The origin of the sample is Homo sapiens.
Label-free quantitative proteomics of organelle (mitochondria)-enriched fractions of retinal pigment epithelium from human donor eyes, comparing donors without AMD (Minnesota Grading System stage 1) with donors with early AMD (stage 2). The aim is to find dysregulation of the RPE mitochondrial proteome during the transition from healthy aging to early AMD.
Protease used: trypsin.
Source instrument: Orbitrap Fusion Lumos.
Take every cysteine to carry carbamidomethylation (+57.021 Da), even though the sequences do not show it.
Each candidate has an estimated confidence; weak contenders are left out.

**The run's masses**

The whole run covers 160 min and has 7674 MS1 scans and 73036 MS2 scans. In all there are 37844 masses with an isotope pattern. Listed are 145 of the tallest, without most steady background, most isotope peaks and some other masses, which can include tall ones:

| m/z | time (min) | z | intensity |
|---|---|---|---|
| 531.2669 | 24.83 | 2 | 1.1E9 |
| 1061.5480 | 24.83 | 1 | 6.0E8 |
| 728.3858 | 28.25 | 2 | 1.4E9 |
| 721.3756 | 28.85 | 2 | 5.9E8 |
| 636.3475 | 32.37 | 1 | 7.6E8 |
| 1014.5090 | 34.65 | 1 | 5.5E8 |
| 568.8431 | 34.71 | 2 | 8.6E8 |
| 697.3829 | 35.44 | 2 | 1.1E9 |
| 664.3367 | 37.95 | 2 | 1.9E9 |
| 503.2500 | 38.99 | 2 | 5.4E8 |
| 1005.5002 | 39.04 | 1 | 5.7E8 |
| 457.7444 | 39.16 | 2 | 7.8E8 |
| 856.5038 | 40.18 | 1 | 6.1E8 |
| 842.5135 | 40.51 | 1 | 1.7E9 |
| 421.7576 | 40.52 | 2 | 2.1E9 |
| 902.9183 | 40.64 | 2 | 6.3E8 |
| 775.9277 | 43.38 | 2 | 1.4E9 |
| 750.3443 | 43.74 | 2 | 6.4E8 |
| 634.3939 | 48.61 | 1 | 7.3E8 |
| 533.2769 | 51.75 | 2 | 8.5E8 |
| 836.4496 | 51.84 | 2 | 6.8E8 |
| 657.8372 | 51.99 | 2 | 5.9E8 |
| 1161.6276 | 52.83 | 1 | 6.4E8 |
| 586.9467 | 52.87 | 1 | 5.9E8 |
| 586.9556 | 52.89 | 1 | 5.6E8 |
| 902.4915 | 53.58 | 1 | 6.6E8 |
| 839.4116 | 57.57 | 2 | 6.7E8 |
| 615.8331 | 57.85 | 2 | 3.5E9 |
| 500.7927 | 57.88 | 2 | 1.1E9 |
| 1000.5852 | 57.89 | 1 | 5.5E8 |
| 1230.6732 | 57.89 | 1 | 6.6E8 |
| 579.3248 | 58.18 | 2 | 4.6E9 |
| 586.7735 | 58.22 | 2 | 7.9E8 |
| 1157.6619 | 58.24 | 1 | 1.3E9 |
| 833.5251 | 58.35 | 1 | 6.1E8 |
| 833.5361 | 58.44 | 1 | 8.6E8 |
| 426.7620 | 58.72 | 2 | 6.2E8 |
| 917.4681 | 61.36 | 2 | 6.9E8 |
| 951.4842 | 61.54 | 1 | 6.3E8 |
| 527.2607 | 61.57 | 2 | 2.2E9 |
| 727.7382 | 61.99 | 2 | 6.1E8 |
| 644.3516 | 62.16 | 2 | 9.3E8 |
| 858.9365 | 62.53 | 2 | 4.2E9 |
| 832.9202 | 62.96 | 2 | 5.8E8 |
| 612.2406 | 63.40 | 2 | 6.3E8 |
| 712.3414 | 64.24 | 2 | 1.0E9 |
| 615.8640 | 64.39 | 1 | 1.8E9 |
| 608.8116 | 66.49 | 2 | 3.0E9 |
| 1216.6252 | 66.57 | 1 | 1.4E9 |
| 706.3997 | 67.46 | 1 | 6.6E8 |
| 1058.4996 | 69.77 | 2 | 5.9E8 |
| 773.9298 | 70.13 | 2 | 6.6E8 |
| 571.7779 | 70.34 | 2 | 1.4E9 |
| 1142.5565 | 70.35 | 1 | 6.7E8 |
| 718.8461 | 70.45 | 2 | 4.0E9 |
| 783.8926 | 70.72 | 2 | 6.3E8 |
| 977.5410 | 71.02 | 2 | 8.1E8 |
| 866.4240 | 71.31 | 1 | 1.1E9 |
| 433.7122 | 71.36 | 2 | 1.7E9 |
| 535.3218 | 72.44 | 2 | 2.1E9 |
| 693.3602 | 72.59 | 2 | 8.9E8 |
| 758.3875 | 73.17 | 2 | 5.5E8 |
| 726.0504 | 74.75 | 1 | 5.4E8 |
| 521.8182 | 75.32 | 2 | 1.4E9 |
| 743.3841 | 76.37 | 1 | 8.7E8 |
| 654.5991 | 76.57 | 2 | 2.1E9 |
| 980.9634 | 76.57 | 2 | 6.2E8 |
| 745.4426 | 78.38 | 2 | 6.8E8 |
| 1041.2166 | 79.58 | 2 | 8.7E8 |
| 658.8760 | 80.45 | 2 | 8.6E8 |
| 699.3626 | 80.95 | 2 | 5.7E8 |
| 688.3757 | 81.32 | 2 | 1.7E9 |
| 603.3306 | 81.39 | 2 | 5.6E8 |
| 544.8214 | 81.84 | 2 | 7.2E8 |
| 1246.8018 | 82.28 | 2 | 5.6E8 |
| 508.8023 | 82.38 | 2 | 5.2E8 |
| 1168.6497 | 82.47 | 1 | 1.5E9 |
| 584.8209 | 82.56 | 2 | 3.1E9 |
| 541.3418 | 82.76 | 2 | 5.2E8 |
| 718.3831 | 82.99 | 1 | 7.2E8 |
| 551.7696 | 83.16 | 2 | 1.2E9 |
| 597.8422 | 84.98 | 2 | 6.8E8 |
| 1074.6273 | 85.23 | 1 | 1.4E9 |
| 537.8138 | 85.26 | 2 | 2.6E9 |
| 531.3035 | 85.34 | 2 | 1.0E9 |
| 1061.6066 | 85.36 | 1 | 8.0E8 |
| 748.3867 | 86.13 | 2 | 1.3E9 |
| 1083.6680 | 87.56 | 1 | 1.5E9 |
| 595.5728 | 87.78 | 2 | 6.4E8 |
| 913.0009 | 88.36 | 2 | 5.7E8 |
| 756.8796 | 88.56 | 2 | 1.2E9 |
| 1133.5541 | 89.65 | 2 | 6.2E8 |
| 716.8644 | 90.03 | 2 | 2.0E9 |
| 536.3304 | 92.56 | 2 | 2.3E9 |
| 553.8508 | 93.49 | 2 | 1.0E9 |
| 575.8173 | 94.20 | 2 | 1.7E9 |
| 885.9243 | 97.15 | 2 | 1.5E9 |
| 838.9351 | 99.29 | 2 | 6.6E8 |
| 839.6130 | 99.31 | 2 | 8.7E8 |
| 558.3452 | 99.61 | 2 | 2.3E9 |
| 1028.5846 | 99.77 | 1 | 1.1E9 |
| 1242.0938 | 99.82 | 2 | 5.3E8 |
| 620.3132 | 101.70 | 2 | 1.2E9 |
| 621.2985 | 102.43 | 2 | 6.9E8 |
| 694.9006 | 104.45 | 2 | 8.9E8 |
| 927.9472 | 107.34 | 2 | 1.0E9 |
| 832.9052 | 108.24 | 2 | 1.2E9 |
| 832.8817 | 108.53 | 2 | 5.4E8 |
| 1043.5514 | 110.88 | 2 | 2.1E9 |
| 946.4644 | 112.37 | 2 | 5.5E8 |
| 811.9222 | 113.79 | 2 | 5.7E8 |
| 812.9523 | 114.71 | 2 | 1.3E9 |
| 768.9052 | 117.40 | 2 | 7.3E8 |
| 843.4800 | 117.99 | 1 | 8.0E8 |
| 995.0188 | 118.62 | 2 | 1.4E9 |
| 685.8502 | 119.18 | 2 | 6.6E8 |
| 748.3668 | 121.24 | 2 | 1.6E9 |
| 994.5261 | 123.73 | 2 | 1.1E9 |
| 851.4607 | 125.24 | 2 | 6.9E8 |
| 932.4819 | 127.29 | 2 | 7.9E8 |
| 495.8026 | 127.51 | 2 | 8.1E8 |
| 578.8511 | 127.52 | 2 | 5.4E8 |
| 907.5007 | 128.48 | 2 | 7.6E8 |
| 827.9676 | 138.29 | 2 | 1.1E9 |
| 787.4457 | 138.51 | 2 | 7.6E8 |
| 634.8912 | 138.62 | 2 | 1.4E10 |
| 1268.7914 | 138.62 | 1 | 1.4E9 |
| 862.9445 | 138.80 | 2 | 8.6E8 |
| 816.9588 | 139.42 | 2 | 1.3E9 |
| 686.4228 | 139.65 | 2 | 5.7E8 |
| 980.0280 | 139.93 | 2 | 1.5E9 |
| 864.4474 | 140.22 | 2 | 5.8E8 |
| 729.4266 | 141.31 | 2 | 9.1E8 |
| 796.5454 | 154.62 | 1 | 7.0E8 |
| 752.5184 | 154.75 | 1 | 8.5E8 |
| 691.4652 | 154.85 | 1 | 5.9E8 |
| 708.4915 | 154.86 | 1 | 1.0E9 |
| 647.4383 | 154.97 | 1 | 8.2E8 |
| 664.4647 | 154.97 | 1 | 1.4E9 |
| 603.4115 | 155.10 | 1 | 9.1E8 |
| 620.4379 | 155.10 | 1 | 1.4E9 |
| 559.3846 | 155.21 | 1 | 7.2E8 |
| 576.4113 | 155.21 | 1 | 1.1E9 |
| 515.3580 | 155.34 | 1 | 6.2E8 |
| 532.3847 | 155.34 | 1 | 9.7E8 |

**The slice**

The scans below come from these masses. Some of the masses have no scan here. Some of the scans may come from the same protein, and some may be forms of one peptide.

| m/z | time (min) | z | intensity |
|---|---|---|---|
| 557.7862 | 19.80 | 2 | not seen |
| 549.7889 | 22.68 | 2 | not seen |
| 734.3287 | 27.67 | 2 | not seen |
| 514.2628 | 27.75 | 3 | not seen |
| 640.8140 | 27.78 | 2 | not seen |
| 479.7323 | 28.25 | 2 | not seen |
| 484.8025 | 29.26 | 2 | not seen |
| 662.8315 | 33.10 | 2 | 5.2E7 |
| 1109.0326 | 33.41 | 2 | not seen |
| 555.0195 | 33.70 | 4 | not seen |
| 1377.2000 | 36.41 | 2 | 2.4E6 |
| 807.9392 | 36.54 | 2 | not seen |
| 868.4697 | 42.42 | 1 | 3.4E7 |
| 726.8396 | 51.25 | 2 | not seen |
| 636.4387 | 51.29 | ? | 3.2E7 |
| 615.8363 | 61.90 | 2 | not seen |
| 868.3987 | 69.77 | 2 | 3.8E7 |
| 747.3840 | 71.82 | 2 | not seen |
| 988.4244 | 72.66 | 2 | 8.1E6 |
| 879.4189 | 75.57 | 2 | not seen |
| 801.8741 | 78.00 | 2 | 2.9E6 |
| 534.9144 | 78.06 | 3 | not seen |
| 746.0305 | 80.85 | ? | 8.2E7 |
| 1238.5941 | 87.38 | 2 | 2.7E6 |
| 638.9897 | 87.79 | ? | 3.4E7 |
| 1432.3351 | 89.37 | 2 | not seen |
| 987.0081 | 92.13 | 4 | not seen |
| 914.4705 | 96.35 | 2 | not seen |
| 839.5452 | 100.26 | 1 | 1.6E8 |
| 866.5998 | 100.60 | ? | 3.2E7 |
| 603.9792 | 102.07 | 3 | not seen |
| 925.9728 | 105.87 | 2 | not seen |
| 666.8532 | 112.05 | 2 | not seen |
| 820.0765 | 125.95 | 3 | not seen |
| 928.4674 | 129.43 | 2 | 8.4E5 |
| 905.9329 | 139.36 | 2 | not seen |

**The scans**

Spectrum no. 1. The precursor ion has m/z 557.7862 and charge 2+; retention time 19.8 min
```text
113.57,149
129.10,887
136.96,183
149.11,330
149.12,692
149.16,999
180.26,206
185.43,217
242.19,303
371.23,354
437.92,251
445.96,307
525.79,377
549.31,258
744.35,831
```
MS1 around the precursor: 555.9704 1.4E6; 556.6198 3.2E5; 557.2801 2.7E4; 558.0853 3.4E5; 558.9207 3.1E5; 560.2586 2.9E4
Ions assigned: b2 at 242.19, b3 at 371.23, parent-CH4SO++ at 525.79, y6 at 744.35
Potential peptides:
- LKEPHTM(+15.99)SR (90%)

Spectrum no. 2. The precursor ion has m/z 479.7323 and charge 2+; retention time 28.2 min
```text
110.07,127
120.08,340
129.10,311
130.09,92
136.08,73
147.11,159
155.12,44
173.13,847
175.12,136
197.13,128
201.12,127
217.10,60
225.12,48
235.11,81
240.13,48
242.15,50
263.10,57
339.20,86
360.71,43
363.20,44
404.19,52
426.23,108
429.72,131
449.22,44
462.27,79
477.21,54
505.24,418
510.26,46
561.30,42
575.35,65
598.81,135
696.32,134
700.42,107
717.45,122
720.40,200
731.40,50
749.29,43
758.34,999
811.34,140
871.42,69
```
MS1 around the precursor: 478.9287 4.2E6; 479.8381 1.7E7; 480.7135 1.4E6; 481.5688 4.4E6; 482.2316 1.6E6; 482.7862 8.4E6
Ions assigned: a2 at 173.13, y1 at 175.12, b2 at 201.12, y3 at 404.19, y4 at 505.24, y7 at 758.34, y8 at 871.42
Potential peptides:
- SLD(-18.01)GVTNDR (85%)
- another sequence or form (15%)

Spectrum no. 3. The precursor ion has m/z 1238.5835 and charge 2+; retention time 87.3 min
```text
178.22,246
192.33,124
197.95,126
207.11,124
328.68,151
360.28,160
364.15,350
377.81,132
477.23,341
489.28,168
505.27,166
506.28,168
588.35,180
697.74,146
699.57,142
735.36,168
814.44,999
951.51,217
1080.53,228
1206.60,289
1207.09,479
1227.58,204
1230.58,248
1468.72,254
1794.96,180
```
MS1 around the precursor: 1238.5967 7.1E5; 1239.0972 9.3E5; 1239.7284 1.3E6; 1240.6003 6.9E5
Ions assigned: a2 at 207.11, b3 at 364.15, b4 at 477.23, y4 at 489.28, y5 at 588.35, y7 at 814.44, y8 at 951.51, y9 at 1080.53, y10 at 1227.58, y13 at 1468.72
Potential peptides:
- SFELLSESDGALM(+15.99)EHPEVSQVR (90%)

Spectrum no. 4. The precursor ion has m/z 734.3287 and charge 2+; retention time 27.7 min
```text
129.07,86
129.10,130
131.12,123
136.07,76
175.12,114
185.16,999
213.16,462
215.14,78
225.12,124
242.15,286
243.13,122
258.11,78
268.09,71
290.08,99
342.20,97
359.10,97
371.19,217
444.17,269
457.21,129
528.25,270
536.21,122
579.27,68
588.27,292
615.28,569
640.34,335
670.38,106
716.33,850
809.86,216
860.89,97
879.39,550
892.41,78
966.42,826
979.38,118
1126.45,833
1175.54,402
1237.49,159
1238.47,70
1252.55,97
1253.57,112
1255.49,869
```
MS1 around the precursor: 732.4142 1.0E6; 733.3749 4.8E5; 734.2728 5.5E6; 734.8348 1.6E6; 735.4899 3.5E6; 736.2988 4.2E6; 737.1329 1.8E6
Ions assigned: Y immonium at 136.07, y1 at 175.12, a2 at 185.16, b2 at 213.16, internal IE-CO at 215.14, internal IE-H2O at 225.12, internal IE at 243.13, internal EC at 290.08, b3 at 342.20, y4 at 457.21, y5 at 528.25, y6 at 615.28, y7 at 716.33, y8 at 879.39, y9 at 966.42, y10 at 1126.45, y11-H2O at 1237.49, y11-NH3 at 1238.47, y11 at 1255.49
Potential peptides:
- VIECSYTSAD(-18.01)GQR (85%)
- another sequence or form (15%)

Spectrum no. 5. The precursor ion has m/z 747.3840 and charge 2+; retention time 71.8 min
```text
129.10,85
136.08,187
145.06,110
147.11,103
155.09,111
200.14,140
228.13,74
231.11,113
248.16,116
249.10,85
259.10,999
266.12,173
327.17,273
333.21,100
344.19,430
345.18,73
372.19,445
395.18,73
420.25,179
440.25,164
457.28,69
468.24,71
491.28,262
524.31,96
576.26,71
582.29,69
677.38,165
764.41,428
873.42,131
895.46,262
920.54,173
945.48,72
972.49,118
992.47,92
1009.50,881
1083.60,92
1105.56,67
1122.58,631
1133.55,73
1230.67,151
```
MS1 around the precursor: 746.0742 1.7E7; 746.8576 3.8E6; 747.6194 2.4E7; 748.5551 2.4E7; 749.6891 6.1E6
Ions assigned: y1-H2O at 129.10, b2 at 145.06, y1 at 147.11, internal NI-CO at 200.14, internal NI at 228.13, a3 at 231.11, b3 at 259.10, y3 at 333.21, a4 at 344.19, b4 at 372.19, y4 at 420.25, b5-NH3 at 468.24, y5 at 491.28, b6-NH3 at 582.29, y7 at 677.38, y8 at 764.41, y9 at 895.46, y10-NH3 at 992.47, y10 at 1009.50, y11-NH3 at 1105.56, y11 at 1122.58
Potential peptides:
- SGNIINMSSVASSVK (99%)

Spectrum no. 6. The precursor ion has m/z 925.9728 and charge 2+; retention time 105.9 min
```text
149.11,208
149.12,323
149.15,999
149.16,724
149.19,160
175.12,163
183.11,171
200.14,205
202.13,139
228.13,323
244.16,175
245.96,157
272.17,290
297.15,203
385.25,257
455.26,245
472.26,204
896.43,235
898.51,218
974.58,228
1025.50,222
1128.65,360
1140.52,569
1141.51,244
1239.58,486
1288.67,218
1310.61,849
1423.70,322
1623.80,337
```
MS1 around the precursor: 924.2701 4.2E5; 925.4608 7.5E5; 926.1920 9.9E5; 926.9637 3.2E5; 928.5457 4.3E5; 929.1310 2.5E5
Ions assigned: y1 at 175.12, a2 at 200.14, b2 at 228.13, y2 at 272.17, b3-H2O at 297.15, y3 at 385.25, y7 at 896.43, y8 at 1025.50, y9 at 1140.52, y10 at 1239.58, y11 at 1310.61, y12 at 1423.70, y14 at 1623.80
Potential peptides:
- QVSLLAVDEMHQDLPR (99%)

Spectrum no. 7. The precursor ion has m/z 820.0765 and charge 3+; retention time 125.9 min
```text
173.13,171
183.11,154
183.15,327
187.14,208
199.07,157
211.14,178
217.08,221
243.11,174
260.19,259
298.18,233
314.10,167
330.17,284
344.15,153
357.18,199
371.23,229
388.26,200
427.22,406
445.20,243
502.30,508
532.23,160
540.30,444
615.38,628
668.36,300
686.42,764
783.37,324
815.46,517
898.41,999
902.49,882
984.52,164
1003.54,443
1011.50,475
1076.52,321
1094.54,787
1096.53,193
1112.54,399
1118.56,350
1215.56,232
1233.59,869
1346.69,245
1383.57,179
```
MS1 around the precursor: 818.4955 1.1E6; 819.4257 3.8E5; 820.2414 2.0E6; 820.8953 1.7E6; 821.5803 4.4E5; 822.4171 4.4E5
Ions assigned: a2 at 183.15, internal SE-H2O at 199.07, b2 at 211.14, internal SE at 217.08, internal NQ at 243.11, y2 at 260.19, b3 at 298.18, internal LSE at 330.17, internal DDL at 344.15, y3-NH3 at 371.23, y3 at 388.26, b4 at 427.22, internal DDLT at 445.20, y4 at 502.30, b5 at 540.30, y5 at 615.38, b6 at 668.36, y6 at 686.42, y7 at 815.46, b8 at 898.41, y8 at 902.49, y9 at 1003.54, b9 at 1011.50, b10-H2O at 1094.54, b10 at 1112.54, y10 at 1118.56, y11 at 1233.59
Potential peptides:
- PLSELQDDLTLDDTSEALNQLK (99%)

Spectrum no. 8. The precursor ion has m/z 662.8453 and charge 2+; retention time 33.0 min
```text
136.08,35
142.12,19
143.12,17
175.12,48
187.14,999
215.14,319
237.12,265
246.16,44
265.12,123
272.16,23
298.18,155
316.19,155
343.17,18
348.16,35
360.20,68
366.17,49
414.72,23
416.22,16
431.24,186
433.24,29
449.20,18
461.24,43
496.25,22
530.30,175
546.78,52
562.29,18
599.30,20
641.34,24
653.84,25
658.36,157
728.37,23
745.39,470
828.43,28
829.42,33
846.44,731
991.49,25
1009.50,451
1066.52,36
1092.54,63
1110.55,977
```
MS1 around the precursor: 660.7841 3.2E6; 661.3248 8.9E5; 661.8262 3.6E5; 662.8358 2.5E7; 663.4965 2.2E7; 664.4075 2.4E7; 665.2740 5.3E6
Ions assigned: Y immonium at 136.08, y1 at 175.12, a2 at 187.14, b2 at 215.14, internal TY-CO at 237.12, y2 at 246.16, internal TY at 265.12, b3-H2O at 298.18, b3 at 316.19, y3-NH3 at 343.17, internal TYT-H2O at 348.16, y3 at 360.20, internal TYT at 366.17, y8-H2O++ at 414.72, internal TSQV at 416.22, y4 at 431.24, b4-H2O at 461.24, y9-H2O++ at 496.25, y5 at 530.30, y10-H2O++ at 546.78, b5-H2O at 562.29, y6-NH3 at 641.34, parent-H2O++ at 653.84, y6 at 658.36, y7-NH3 at 728.37, y7 at 745.39, y8-H2O at 828.43, y8-NH3 at 829.42, y8 at 846.44, y9-H2O at 991.49, y9 at 1009.50, y10-H2O at 1092.54, y10 at 1110.55
Potential peptides:
- TITYTSQVANAR (99%)

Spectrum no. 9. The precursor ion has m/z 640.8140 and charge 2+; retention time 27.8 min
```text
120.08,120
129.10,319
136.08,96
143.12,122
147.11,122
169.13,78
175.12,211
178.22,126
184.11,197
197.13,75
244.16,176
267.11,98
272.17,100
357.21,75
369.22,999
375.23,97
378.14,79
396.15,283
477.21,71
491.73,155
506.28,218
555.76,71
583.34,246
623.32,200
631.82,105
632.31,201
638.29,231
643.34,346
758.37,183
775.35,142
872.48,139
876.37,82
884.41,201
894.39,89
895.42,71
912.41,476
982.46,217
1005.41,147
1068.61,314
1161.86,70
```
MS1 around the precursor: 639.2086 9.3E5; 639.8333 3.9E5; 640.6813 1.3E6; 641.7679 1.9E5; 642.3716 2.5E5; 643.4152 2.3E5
Ions assigned: a2 at 143.12, y1 at 175.12, y2 at 272.17, y3 at 369.22, y8++ at 491.73, y4 at 506.28, y9++ at 555.76, parent-NH3++ at 632.31, b6 at 638.29, y5 at 643.34, y6 at 758.37, b7 at 775.35, a8 at 884.41, b8-H2O at 894.39, y7 at 895.42, b8 at 912.41, y8 at 982.46
Potential peptides:
- GLQSHDHHPPR (99%)

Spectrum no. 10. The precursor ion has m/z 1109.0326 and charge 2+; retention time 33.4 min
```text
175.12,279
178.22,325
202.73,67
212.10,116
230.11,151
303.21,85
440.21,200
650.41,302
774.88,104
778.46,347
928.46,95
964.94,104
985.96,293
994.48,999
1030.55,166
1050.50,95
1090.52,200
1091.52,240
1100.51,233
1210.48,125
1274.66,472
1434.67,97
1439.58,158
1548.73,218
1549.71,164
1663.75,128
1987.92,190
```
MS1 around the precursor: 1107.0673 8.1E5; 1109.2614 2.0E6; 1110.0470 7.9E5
Ions assigned: y1 at 175.12, b2-H2O at 212.10, b2 at 230.11, y2 at 303.21, internal PNLD at 440.21, y5 at 650.41, y12++ at 774.88, y6 at 778.46, y16-NH3++ at 985.96, y16++ at 994.48, y8 at 1030.55, parent-NH3++ at 1100.51, y10 at 1274.66, b12 at 1439.58, y12 at 1548.73, y13 at 1663.75, y16 at 1987.92
Potential peptides:
- TQPNLDNCPFHDQPHLKR (99%)

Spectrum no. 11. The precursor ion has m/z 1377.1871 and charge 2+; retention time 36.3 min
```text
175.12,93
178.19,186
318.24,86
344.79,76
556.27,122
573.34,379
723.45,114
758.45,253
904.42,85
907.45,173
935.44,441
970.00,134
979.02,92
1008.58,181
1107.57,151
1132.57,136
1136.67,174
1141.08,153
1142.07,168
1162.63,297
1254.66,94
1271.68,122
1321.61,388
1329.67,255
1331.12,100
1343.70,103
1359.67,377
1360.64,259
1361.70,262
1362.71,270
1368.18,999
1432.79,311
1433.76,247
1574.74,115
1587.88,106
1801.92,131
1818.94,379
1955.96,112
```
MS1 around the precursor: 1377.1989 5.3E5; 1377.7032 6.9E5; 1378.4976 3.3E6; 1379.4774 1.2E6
Ions assigned: y1 at 175.12, y5 at 573.34, y7 at 758.45, a9 at 907.45, b9 at 935.44, y18-NH3++ at 970.00, y9 at 1008.58, y21-NH3++ at 1132.57, y10 at 1136.67, y21++ at 1141.08, parent-H2O++ at 1368.18, y17-NH3 at 1801.92, y17 at 1818.94, y18 at 1955.96
Potential peptides:
- GVAMNPVEHP(+15.99)FGGGNHQHIGKPSTIR (25%)
- GVAMNPVEHPFGGGNH(+15.99)QHIGKPSTIR (10%)
- another sequence or form (65%)
The fragments leave the site open.

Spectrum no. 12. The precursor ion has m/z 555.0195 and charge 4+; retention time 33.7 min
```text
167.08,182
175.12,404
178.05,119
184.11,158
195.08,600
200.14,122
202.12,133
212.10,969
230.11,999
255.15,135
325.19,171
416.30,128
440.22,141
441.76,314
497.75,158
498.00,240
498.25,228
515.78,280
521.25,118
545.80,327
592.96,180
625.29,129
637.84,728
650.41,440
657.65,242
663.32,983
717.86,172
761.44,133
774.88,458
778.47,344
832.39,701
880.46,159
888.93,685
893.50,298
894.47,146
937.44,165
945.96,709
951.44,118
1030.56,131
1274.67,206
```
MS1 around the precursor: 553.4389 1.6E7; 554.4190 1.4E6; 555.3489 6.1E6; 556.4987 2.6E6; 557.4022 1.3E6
Same neutral mass as scan 10, at another charge and at about the same time. The peaks in common include scan 10's b2, y1, y5, y6, y8, y10 and y12++.
Ions assigned: y1 at 175.12, y3-NH3++ at 200.14, a2 at 202.12, b2-H2O at 212.10, b2 at 230.11, internal PNL at 325.19, y3 at 416.30, internal PNLD at 440.22, y16++++ at 497.75, y16++++ iso1 at 498.00, y16++++ iso2 at 498.25, y8++ at 515.78, y14+++ at 592.96, y10++ at 637.84, y5 at 650.41, y16+++ at 663.32, y11++ at 717.86, y6-NH3 at 761.44, y12++ at 774.88, y6 at 778.47, y13++ at 832.39, y14++ at 888.93, y7 at 893.50, y15-NH3++ at 937.44, y15++ at 945.96, y8 at 1030.56, y10 at 1274.67
Potential peptides:
- TQPNLDNCPFHDQPHLKR (99%)

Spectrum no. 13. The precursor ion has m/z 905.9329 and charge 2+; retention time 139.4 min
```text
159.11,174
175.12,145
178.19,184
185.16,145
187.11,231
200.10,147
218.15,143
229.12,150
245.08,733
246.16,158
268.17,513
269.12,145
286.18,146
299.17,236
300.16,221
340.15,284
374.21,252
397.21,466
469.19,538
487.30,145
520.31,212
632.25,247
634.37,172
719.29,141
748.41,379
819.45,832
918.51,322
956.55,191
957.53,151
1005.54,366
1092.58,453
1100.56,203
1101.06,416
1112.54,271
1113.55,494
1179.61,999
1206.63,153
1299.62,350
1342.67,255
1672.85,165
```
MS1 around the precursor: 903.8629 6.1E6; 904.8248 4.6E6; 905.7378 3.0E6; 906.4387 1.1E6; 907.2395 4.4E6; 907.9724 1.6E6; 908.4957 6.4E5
Ions assigned: internal SV-CO at 159.11, y1 at 175.12, internal SV at 187.11, internal QA at 200.10, internal LD at 229.12, internal DE at 245.08, y2 at 246.16, b3 at 340.15, y3 at 374.21, b4 at 469.19, y4 at 487.30, b5 at 632.25, y5 at 634.37, b6 at 719.29, y6 at 748.41, y7 at 819.45, y8 at 918.51, y9 at 1005.54, y10 at 1092.58, y11 at 1179.61, y12 at 1342.67
Potential peptides:
- (-17.03)-QLDEYSSSVANFLQAR (99%)

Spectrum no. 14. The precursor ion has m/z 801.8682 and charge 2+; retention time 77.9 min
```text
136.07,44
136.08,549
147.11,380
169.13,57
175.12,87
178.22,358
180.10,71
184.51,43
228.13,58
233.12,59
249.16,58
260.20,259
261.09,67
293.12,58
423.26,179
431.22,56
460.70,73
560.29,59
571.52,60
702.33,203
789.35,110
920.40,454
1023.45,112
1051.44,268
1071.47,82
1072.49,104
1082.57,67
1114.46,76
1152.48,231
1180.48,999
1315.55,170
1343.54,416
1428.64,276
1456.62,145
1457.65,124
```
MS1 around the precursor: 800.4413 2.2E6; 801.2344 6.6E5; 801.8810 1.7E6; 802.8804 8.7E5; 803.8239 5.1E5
Ions assigned: Y immonium at 136.08, y1 at 147.11, y2 at 260.20, internal ME at 261.09, internal EY at 293.12, y3 at 423.26, b8++ at 460.70, b6 at 702.33, b7 at 789.35, b8 at 920.40, b9 at 1051.44, a10 at 1152.48, b10 at 1180.48, a11 at 1315.55, b11 at 1343.54, a12 at 1428.64, b12 at 1456.62
Potential peptides:
- GMLREDSMMEYLK (99%)

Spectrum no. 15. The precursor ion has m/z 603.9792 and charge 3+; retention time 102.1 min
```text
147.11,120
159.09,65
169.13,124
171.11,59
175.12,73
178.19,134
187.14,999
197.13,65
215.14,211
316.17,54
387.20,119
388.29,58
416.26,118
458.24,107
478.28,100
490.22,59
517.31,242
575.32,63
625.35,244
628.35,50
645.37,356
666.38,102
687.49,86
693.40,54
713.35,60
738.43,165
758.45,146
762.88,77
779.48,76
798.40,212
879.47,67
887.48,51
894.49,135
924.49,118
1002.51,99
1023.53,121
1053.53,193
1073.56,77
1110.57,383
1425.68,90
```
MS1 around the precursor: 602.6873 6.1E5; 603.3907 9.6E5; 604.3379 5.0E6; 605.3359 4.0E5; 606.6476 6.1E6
Ions assigned: y1 at 147.11, internal AV at 171.11, a2 at 187.14, b2-H2O at 197.13, b2 at 215.14, y3 at 388.29, y5 at 666.38, y12++ at 713.35, y13++ at 762.88, y14++ at 798.40, y7 at 894.49, y8 at 1023.53, y9 at 1110.57, y12 at 1425.68
Potential peptides:
- TIAVD(-18.01)FASEDIYDKIK (85%)
- another sequence or form (15%)

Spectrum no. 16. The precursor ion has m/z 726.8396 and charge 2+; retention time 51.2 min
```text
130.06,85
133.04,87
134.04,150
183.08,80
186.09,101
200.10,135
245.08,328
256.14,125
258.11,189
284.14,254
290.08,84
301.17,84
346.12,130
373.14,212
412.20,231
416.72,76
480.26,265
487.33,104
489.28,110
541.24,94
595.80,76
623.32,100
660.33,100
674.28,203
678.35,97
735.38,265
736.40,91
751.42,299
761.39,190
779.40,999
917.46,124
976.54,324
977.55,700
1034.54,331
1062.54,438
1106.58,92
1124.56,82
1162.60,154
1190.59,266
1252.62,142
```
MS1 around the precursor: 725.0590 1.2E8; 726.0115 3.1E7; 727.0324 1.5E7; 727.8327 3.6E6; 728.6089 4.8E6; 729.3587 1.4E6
Ions assigned: y1 at 134.04, y2-H2O at 245.08, internal PW-CO at 256.14, internal QE at 258.11, internal PW at 284.14, y3-H2O at 373.14, internal PWQ at 412.20, b4 at 480.26, internal PWQE at 541.24, b10++ at 595.80, y5 at 674.28, b6 at 678.35, b7-H2O at 761.39, b7 at 779.40, a9 at 1034.54, b9 at 1062.54, a10 at 1162.60, b10 at 1190.59
Potential peptides:
- RPPEPTTPWQED (99%)

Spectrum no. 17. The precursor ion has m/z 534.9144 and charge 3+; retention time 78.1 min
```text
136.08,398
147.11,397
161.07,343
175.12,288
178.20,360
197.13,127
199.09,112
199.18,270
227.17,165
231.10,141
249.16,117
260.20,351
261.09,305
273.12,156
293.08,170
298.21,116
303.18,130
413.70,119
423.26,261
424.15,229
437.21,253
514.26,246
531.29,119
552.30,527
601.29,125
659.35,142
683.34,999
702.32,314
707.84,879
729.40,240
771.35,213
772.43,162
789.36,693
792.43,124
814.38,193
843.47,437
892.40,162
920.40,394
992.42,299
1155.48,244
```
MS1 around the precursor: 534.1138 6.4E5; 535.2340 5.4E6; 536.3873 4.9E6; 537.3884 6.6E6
The same neutral mass as scan 14, in a different charge state and at about the same time. The peaks in common include that scan's b6, b7, b8, y1, y2 and y3.
Ions assigned: Y immonium at 136.08, y1 at 147.11, a2 at 161.07, y2 at 260.20, internal ME at 261.09, y3 at 423.26, internal MEY at 424.15, internal LRED at 514.26, y4 at 552.30, y5 at 683.34, b6 at 702.32, y11++ at 707.84, b7-H2O at 771.35, b7 at 789.36, y6 at 814.38, a8 at 892.40, b8 at 920.40
Potential peptides:
- GMLREDSMMEYLK (99%)

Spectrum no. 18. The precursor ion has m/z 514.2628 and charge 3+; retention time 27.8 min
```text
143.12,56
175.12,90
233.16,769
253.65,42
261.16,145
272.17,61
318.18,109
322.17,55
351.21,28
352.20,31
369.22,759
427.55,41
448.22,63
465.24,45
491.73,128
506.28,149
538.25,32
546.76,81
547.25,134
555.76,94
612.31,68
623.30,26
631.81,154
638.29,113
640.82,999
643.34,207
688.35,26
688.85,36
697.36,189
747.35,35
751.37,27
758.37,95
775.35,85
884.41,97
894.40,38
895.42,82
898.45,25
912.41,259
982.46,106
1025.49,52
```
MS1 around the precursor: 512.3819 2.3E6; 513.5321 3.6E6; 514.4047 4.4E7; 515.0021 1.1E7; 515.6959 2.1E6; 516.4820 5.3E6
Relative to scan 9, this peptide measures about 260.15 Da heavier. Shared peaks include scan 9's y2, y3, y4, y5, y6, y8, y8++ and y9++. Shifted by that mass: that scan's b6 to 898.45 (b8 here).
Ions assigned: y1 at 175.12, a2 at 233.16, y4++ at 253.65, b2 at 261.16, y2 at 272.17, b3 at 318.18, y5++ at 322.17, y3-H2O at 351.21, y3-NH3 at 352.20, y3 at 369.22, y11+++ at 427.55, y7++ at 448.22, y12+++ at 465.24, y8++ at 491.73, y4 at 506.28, y9-H2O++ at 546.76, y9-NH3++ at 547.25, y9++ at 555.76, y10++ at 612.31, y11-H2O++ at 631.81, y11++ at 640.82, y5 at 643.34, y12-H2O++ at 688.35, y12-NH3++ at 688.85, y12++ at 697.36, y6 at 758.37, b8 at 898.45, y8 at 982.46
Potential peptides:
- FLGLQSHDHHPPR (99%)

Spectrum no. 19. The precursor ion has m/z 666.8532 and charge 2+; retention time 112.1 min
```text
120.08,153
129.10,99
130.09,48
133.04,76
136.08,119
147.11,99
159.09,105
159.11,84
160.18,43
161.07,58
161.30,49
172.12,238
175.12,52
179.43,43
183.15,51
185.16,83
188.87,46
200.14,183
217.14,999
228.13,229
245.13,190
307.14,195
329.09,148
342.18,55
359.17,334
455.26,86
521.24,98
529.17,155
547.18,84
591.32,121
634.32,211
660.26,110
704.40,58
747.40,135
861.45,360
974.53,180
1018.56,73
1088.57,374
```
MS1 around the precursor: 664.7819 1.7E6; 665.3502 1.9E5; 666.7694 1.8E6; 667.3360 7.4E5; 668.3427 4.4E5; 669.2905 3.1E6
Ions assigned: y1-H2O at 129.10, y1-NH3 at 130.09, C(cam) immonium at 133.04, y1 at 147.11, internal IN-CO at 200.14, a2 at 217.14, internal IN at 228.13, b2 at 245.13, y2 at 307.14, internal NIN at 342.18, b3 at 359.17, internal ININ at 455.26, y4 at 521.24, y5 at 634.32, y6 at 747.40, y7 at 861.45, y8 at 974.53, y9 at 1088.57
Potential peptides:
- MININILS(+27.99)VCK (90%)

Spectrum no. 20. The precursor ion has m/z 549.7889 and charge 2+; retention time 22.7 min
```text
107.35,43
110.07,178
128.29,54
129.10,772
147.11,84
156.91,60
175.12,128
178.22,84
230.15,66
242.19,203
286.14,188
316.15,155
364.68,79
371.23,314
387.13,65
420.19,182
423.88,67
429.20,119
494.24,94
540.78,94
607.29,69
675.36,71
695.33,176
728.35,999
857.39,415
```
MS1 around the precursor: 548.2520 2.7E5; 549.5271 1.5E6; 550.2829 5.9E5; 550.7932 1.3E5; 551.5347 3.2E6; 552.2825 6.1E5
Relative to scan 1, the neutral mass is about 15.99 Da lighter. Recurring here: that scan's b2 and b3. Shifted by that mass: scan 1's y6 to 728.35.
Ions assigned: H immonium at 110.07, y1 at 175.12, b2 at 242.19, y5++ at 316.15, y6++ at 364.68, b3 at 371.23, y7-H2O++ at 420.19, y7++ at 429.20, y4 at 494.24, parent-H2O++ at 540.78, y6 at 728.35, y7 at 857.39
Potential peptides:
- LKEPHTMSR (99%)

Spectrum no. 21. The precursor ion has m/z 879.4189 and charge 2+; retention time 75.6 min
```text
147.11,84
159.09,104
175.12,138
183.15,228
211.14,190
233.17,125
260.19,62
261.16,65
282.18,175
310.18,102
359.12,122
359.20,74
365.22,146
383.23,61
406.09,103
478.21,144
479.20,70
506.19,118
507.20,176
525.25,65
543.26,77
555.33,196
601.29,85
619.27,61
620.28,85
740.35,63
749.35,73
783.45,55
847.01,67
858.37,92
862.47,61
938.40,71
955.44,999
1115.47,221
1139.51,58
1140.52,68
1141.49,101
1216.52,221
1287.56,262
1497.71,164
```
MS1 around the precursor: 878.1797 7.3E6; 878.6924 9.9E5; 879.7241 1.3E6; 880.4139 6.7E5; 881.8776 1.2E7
Ions assigned: y1 at 175.12, internal IP-CO at 183.15, internal IP at 211.14, a2 at 233.17, b2 at 261.16, internal PLA at 282.18, internal PLAT at 383.23, y8++ at 478.21, internal PLATC at 543.26, y5 at 601.29, y13-H2O++ at 740.35, y13++ at 749.35, y7 at 858.37, y8-NH3 at 938.40, y8 at 955.44, y9 at 1115.47, y10 at 1216.52, y11 at 1287.56, y13 at 1497.71
Potential peptides:
- FIPLATCPPCPEAER (99%)

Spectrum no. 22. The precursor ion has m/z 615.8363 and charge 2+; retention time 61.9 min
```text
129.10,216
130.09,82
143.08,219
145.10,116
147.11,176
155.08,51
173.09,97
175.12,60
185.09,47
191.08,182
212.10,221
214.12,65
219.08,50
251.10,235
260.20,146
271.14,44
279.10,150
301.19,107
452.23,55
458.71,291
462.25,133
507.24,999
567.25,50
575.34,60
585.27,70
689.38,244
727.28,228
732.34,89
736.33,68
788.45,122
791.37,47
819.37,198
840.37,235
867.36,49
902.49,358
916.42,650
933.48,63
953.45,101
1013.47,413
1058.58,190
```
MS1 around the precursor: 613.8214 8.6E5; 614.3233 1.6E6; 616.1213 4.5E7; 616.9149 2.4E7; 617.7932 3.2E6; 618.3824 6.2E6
Ions assigned: y1-H2O at 129.10, y1-NH3 at 130.09, a2 at 145.10, y1 at 147.11, b2-H2O at 155.08, b2 at 173.09, b3-H2O at 212.10, y2 at 260.20, internal GVN at 271.14, y4 at 462.25, y5 at 575.34, y6 at 689.38, y7 at 788.45, y8 at 902.49, y10 at 1058.58
Potential peptides:
- ATGVNVNISDLK (99%)
Probably co-isolated: SMPPSFGYSMK, 2+, precursor 616.28. Ions: b2 at 219.08, y5 at 585.27, y6 at 732.34, y7 at 819.37, b8 at 867.36, y8 at 916.42, y9 at 1013.47

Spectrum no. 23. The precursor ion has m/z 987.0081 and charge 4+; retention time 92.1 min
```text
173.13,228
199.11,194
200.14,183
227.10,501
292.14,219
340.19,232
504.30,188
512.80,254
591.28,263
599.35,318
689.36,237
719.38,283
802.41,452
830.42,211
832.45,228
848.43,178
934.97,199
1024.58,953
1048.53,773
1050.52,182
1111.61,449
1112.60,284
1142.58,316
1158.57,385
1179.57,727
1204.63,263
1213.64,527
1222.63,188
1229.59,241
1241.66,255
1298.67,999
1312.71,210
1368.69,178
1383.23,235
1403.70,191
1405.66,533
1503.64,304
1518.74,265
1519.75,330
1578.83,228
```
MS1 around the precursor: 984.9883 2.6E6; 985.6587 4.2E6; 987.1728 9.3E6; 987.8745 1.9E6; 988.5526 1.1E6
Ions assigned: internal PT at 199.11, internal PE at 227.10, internal PEI at 340.19, y9++ at 512.80, internal PENHL at 591.28, y5 at 599.35, b6 at 719.38, b7 at 832.45, y9 at 1024.58, b9 at 1048.53, y10 at 1111.61, b10 at 1179.57, y21-H2O++ at 1204.63, y21++ at 1213.64, y11-NH3 at 1222.63, y12 at 1368.69, y24++ at 1383.23, b12 at 1405.66, b13 at 1518.74, b13 iso1 at 1519.75, y14 at 1578.83
Potential peptides:
- KTVEFNLTDMPEIPENHLKEPLEQSPTNIHTTLK at M+1 (90%)

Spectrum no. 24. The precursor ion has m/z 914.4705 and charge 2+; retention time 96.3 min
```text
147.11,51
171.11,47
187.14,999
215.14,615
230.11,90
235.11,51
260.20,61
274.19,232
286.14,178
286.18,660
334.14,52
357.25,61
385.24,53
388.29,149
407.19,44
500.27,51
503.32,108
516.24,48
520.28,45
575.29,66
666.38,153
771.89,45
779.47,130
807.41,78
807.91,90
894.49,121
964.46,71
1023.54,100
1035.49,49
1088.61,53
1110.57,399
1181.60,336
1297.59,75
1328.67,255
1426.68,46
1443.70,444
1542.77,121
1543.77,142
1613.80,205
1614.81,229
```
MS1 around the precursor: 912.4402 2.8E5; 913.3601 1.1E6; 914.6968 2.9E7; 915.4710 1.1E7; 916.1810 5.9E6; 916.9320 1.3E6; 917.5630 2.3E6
Against scan 15, the neutral mass is about 18.01 Da heavier. Shared peaks include that scan's b2, y1, y3, y5, y7, y8 and y9. Moved by the same mass, divided by the ion's charge: scan 15's y12 to 1443.70, y13++ to 771.89, y14++ to 807.41.
Ions assigned: y1 at 147.11, internal AV at 171.11, a2 at 187.14, b2 at 215.14, y2 at 260.20, internal AVD at 286.14, b3 at 286.18, internal DFA at 334.14, a4 at 357.25, b4 at 385.24, y3 at 388.29, internal YDK at 407.19, b5 at 500.27, y4 at 503.32, internal IYDK at 520.28, y5 at 666.38, y13++ at 771.89, y6 at 779.47, y14++ at 807.41, y14++ iso1 at 807.91, y7 at 894.49, y8 at 1023.54, y9 at 1110.57, y10 at 1181.60, y11 at 1328.67, y12-NH3 at 1426.68, y12 at 1443.70, y13 at 1542.77, y13 iso1 at 1543.77, y14 at 1613.80, y14 iso1 at 1614.81
Potential peptides:
- TIAVDFASEDIYDKIK (99%)

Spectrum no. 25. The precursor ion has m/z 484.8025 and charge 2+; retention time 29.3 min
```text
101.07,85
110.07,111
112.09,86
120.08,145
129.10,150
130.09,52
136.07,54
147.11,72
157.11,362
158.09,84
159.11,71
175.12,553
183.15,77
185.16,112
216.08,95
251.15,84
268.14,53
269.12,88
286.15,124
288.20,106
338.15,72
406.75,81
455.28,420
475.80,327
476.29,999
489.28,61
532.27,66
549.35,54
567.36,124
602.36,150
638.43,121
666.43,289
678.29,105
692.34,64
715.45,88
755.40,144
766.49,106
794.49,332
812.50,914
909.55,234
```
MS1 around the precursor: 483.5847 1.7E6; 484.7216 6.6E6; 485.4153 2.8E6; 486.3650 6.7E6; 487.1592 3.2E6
Ions assigned: Q immonium at 101.07, R-NH3 immonium at 112.09, y1-H2O at 157.11, y1-NH3 at 158.09, y1 at 175.12, y2-NH3 at 286.15, y7++ at 406.75, parent-H2O++ at 475.80, parent-NH3++ at 476.29, y4 at 489.28, b5-H2O at 549.35, b5 at 567.36, y5 at 602.36, a6 at 638.43, b6 at 666.43, y6 at 715.45, a7 at 766.49, b7 at 794.49, y7 at 812.50
Potential peptides:
- RPILSVQR (99%)

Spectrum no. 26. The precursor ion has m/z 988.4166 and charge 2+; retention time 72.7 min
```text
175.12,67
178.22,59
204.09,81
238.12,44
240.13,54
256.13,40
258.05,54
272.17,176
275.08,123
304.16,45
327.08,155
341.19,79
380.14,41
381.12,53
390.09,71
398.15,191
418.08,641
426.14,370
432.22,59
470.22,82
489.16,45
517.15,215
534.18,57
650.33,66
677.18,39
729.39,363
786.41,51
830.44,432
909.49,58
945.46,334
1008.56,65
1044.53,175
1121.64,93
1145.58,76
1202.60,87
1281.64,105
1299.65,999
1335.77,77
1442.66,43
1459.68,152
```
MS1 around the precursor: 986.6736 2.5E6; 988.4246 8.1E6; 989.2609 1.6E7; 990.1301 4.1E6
Ions assigned: y1 at 175.12, internal PGT-H2O at 238.12, internal PGT at 256.13, b2 at 258.05, y2 at 304.16, a3 at 390.09, b3 at 418.08, y3 at 432.22, internal PGTVD at 470.22, a4 at 489.16, b4 at 517.15, y12++ at 650.33, b5 at 677.18, y6 at 729.39, y7 at 830.44, y8 at 945.46, y9 at 1044.53, y10 at 1145.58, y11 at 1202.60, y12-H2O at 1281.64, y12 at 1299.65, y13-NH3 at 1442.66, y13 at 1459.68
Potential peptides:
- CN(-17.03)CVCPGTVDTPSLQER (75%)
- another sequence or form (25%)

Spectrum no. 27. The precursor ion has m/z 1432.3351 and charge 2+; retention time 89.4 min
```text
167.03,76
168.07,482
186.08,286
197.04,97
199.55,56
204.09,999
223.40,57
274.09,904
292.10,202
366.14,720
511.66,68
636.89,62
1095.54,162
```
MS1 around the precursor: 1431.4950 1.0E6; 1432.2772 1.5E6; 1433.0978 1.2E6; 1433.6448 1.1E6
Ions assigned: none made
Potential peptides: no reliable match

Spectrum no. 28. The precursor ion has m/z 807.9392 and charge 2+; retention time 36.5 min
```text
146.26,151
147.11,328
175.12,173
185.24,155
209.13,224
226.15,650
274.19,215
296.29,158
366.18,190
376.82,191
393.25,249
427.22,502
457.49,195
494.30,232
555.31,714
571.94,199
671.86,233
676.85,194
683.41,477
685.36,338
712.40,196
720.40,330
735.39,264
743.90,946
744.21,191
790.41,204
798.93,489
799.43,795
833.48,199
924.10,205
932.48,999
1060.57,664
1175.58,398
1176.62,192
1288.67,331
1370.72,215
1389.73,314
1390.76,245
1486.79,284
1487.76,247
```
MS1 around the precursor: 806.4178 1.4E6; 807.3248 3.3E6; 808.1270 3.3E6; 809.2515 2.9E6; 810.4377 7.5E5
Ions assigned: y1 at 147.11, b2-NH3 at 209.13, b2 at 226.15, y3 at 393.25, internal PTLD at 427.22, y4 at 494.30, b5 at 555.31, b12-NH3++ at 676.85, b6 at 683.41, b12++ at 685.36, y6 at 720.40, y13-NH3++ at 735.39, y13++ at 743.90, parent-H2O++ at 798.93, parent-NH3++ at 799.43, y8 at 932.48, y9 at 1060.57, y10 at 1175.58, y11 at 1288.67, y12 at 1389.73, y13 at 1486.79
Potential peptides:
- KPTLDKPS(+27.99)PETFVK (90%)

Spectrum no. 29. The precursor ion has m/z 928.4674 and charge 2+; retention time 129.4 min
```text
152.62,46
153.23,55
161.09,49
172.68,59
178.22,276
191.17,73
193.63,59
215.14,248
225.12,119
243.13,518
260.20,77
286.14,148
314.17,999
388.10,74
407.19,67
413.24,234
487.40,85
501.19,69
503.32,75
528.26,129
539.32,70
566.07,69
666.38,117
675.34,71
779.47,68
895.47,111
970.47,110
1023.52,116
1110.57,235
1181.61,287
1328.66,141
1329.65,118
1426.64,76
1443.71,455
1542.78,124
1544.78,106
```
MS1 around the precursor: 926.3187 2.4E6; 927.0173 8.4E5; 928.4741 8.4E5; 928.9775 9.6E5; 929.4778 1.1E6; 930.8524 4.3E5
Against scan 24, the neutral mass is about 27.99 Da heavier. Recurring here: scan 24's y5, y6, y8, y9, y10, y11, y12 and y13. Shifted by that mass: scan 24's b2 to 243.13, b3 to 314.17, b4 to 413.24, b5 to 528.26.
Ions assigned: a2 at 215.14, b2-H2O at 225.12, b2 at 243.13, y2 at 260.20, internal AVD at 286.14, b3 at 314.17, internal YDK at 407.19, b4 at 413.24, y4 at 503.32, b5 at 528.26, y5 at 666.38, b6 at 675.34, y6 at 779.47, y8 at 1023.52, y9 at 1110.57, y10 at 1181.61, y11 at 1328.66, y12 at 1443.71, y13 at 1542.78
Potential peptides:
- (+27.99)-TIAVDFASEDIYDKIK (80%)
- T(+27.99)IAVDFASEDIYDKIK (10%)
The fragments leave the site open.

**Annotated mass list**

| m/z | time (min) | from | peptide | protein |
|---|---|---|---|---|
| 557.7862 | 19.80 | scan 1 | LKEPHTM(+15.99)SR | GDPD1 |
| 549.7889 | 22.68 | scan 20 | LKEPHTMSR | GDPD1 |
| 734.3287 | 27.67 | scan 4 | VIECSYTSAD(-18.01)GQR | DHCR7 |
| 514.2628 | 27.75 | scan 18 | FLGLQSHDHHPPR | BEST1 |
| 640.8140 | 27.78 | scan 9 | GLQSHDHHPPR | BEST1 |
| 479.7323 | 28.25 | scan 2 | SLD(-18.01)GVTNDR | DHCR7 |
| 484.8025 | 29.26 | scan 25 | RPILSVQR | TMEM104 |
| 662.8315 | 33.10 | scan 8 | TITYTSQVANAR | BEST1 |
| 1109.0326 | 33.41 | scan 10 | TQPNLDNCPFHDQPHLKR | CST3 |
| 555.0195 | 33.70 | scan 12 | TQPNLDNCPFHDQPHLKR | CST3 |
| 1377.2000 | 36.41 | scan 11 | GVAMNPVEHP(+15.99)FGGGNHQHIGKPSTIR (only a guess) | RPL8, if the peptide is right |
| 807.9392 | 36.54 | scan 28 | KPTLDKPS(+27.99)PETFVK | HSD17B12 |
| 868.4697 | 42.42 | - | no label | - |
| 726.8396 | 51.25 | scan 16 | RPPEPTTPWQED | NDUFB11 |
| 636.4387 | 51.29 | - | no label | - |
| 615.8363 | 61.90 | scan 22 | ATGVNVNISDLK | GDPD1 |
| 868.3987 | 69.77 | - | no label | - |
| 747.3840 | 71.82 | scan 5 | SGNIINMSSVASSVK | BDH2 |
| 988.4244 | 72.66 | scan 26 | CN(-17.03)CVCPGTVDTPSLQER (uncertain) | BDH2, if the peptide is right |
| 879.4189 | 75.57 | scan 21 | FIPLATCPPCPEAER | SNX19 |
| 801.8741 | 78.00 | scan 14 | GMLREDSMMEYLK | RDX |
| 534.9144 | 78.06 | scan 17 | GMLREDSMMEYLK | RDX |
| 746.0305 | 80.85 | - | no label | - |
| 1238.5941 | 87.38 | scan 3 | SFELLSESDGALM(+15.99)EHPEVSQVR | BEST1 |
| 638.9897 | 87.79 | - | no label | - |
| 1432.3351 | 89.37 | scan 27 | no label | - |
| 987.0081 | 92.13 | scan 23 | KTVEFNLTDMPEIPENHLKEPLEQSPTNIHTTLK at M+1 | BEST1 |
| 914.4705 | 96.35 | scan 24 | TIAVDFASEDIYDKIK | HSD17B12 |
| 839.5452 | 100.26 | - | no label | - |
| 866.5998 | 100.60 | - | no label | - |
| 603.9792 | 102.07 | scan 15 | TIAVD(-18.01)FASEDIYDKIK | HSD17B12 |
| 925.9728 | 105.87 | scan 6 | QVSLLAVDEMHQDLPR | BEST1 |
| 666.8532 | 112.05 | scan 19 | MININILS(+27.99)VCK | HSD17B12 |
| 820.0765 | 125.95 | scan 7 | PLSELQDDLTLDDTSEALNQLK | ARHGAP1 |
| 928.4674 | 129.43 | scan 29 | (+27.99)-TIAVDFASEDIYDKIK (site uncertain) | HSD17B12 |
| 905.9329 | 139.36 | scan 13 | (-17.03)-QLDEYSSSVANFLQAR | SLC27A4 |

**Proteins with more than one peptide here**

- Scans 1, 20 and 22: 2 peptides of Lysophospholipase D GDPD1 (GDPD1, Q8N9F7). These scans cover residues 94-105 and 238-246 of its 314 residues.
- Scans 2 and 4: 2 peptides of 7-dehydrocholesterol reductase (DHCR7, Q9UBM7). These scans cover residues 14-22 and 377-389 of its 475 residues.
- Scans 3, 6, 8, 9, 18 and 23: 6 peptides of Bestrophin-1 (BEST1, O76090). These scans cover residues 2-13, 316-331, 393-405, 512-533 and 535-568 of its 585 residues.
- Scans 15, 19, 24, 28 and 29: 3 peptides of Very-long-chain 3-oxoacyl-CoA reductase (HSD17B12, Q53GQ0). These scans cover residues 104-119, 157-167 and 244-257 of its 312 residues.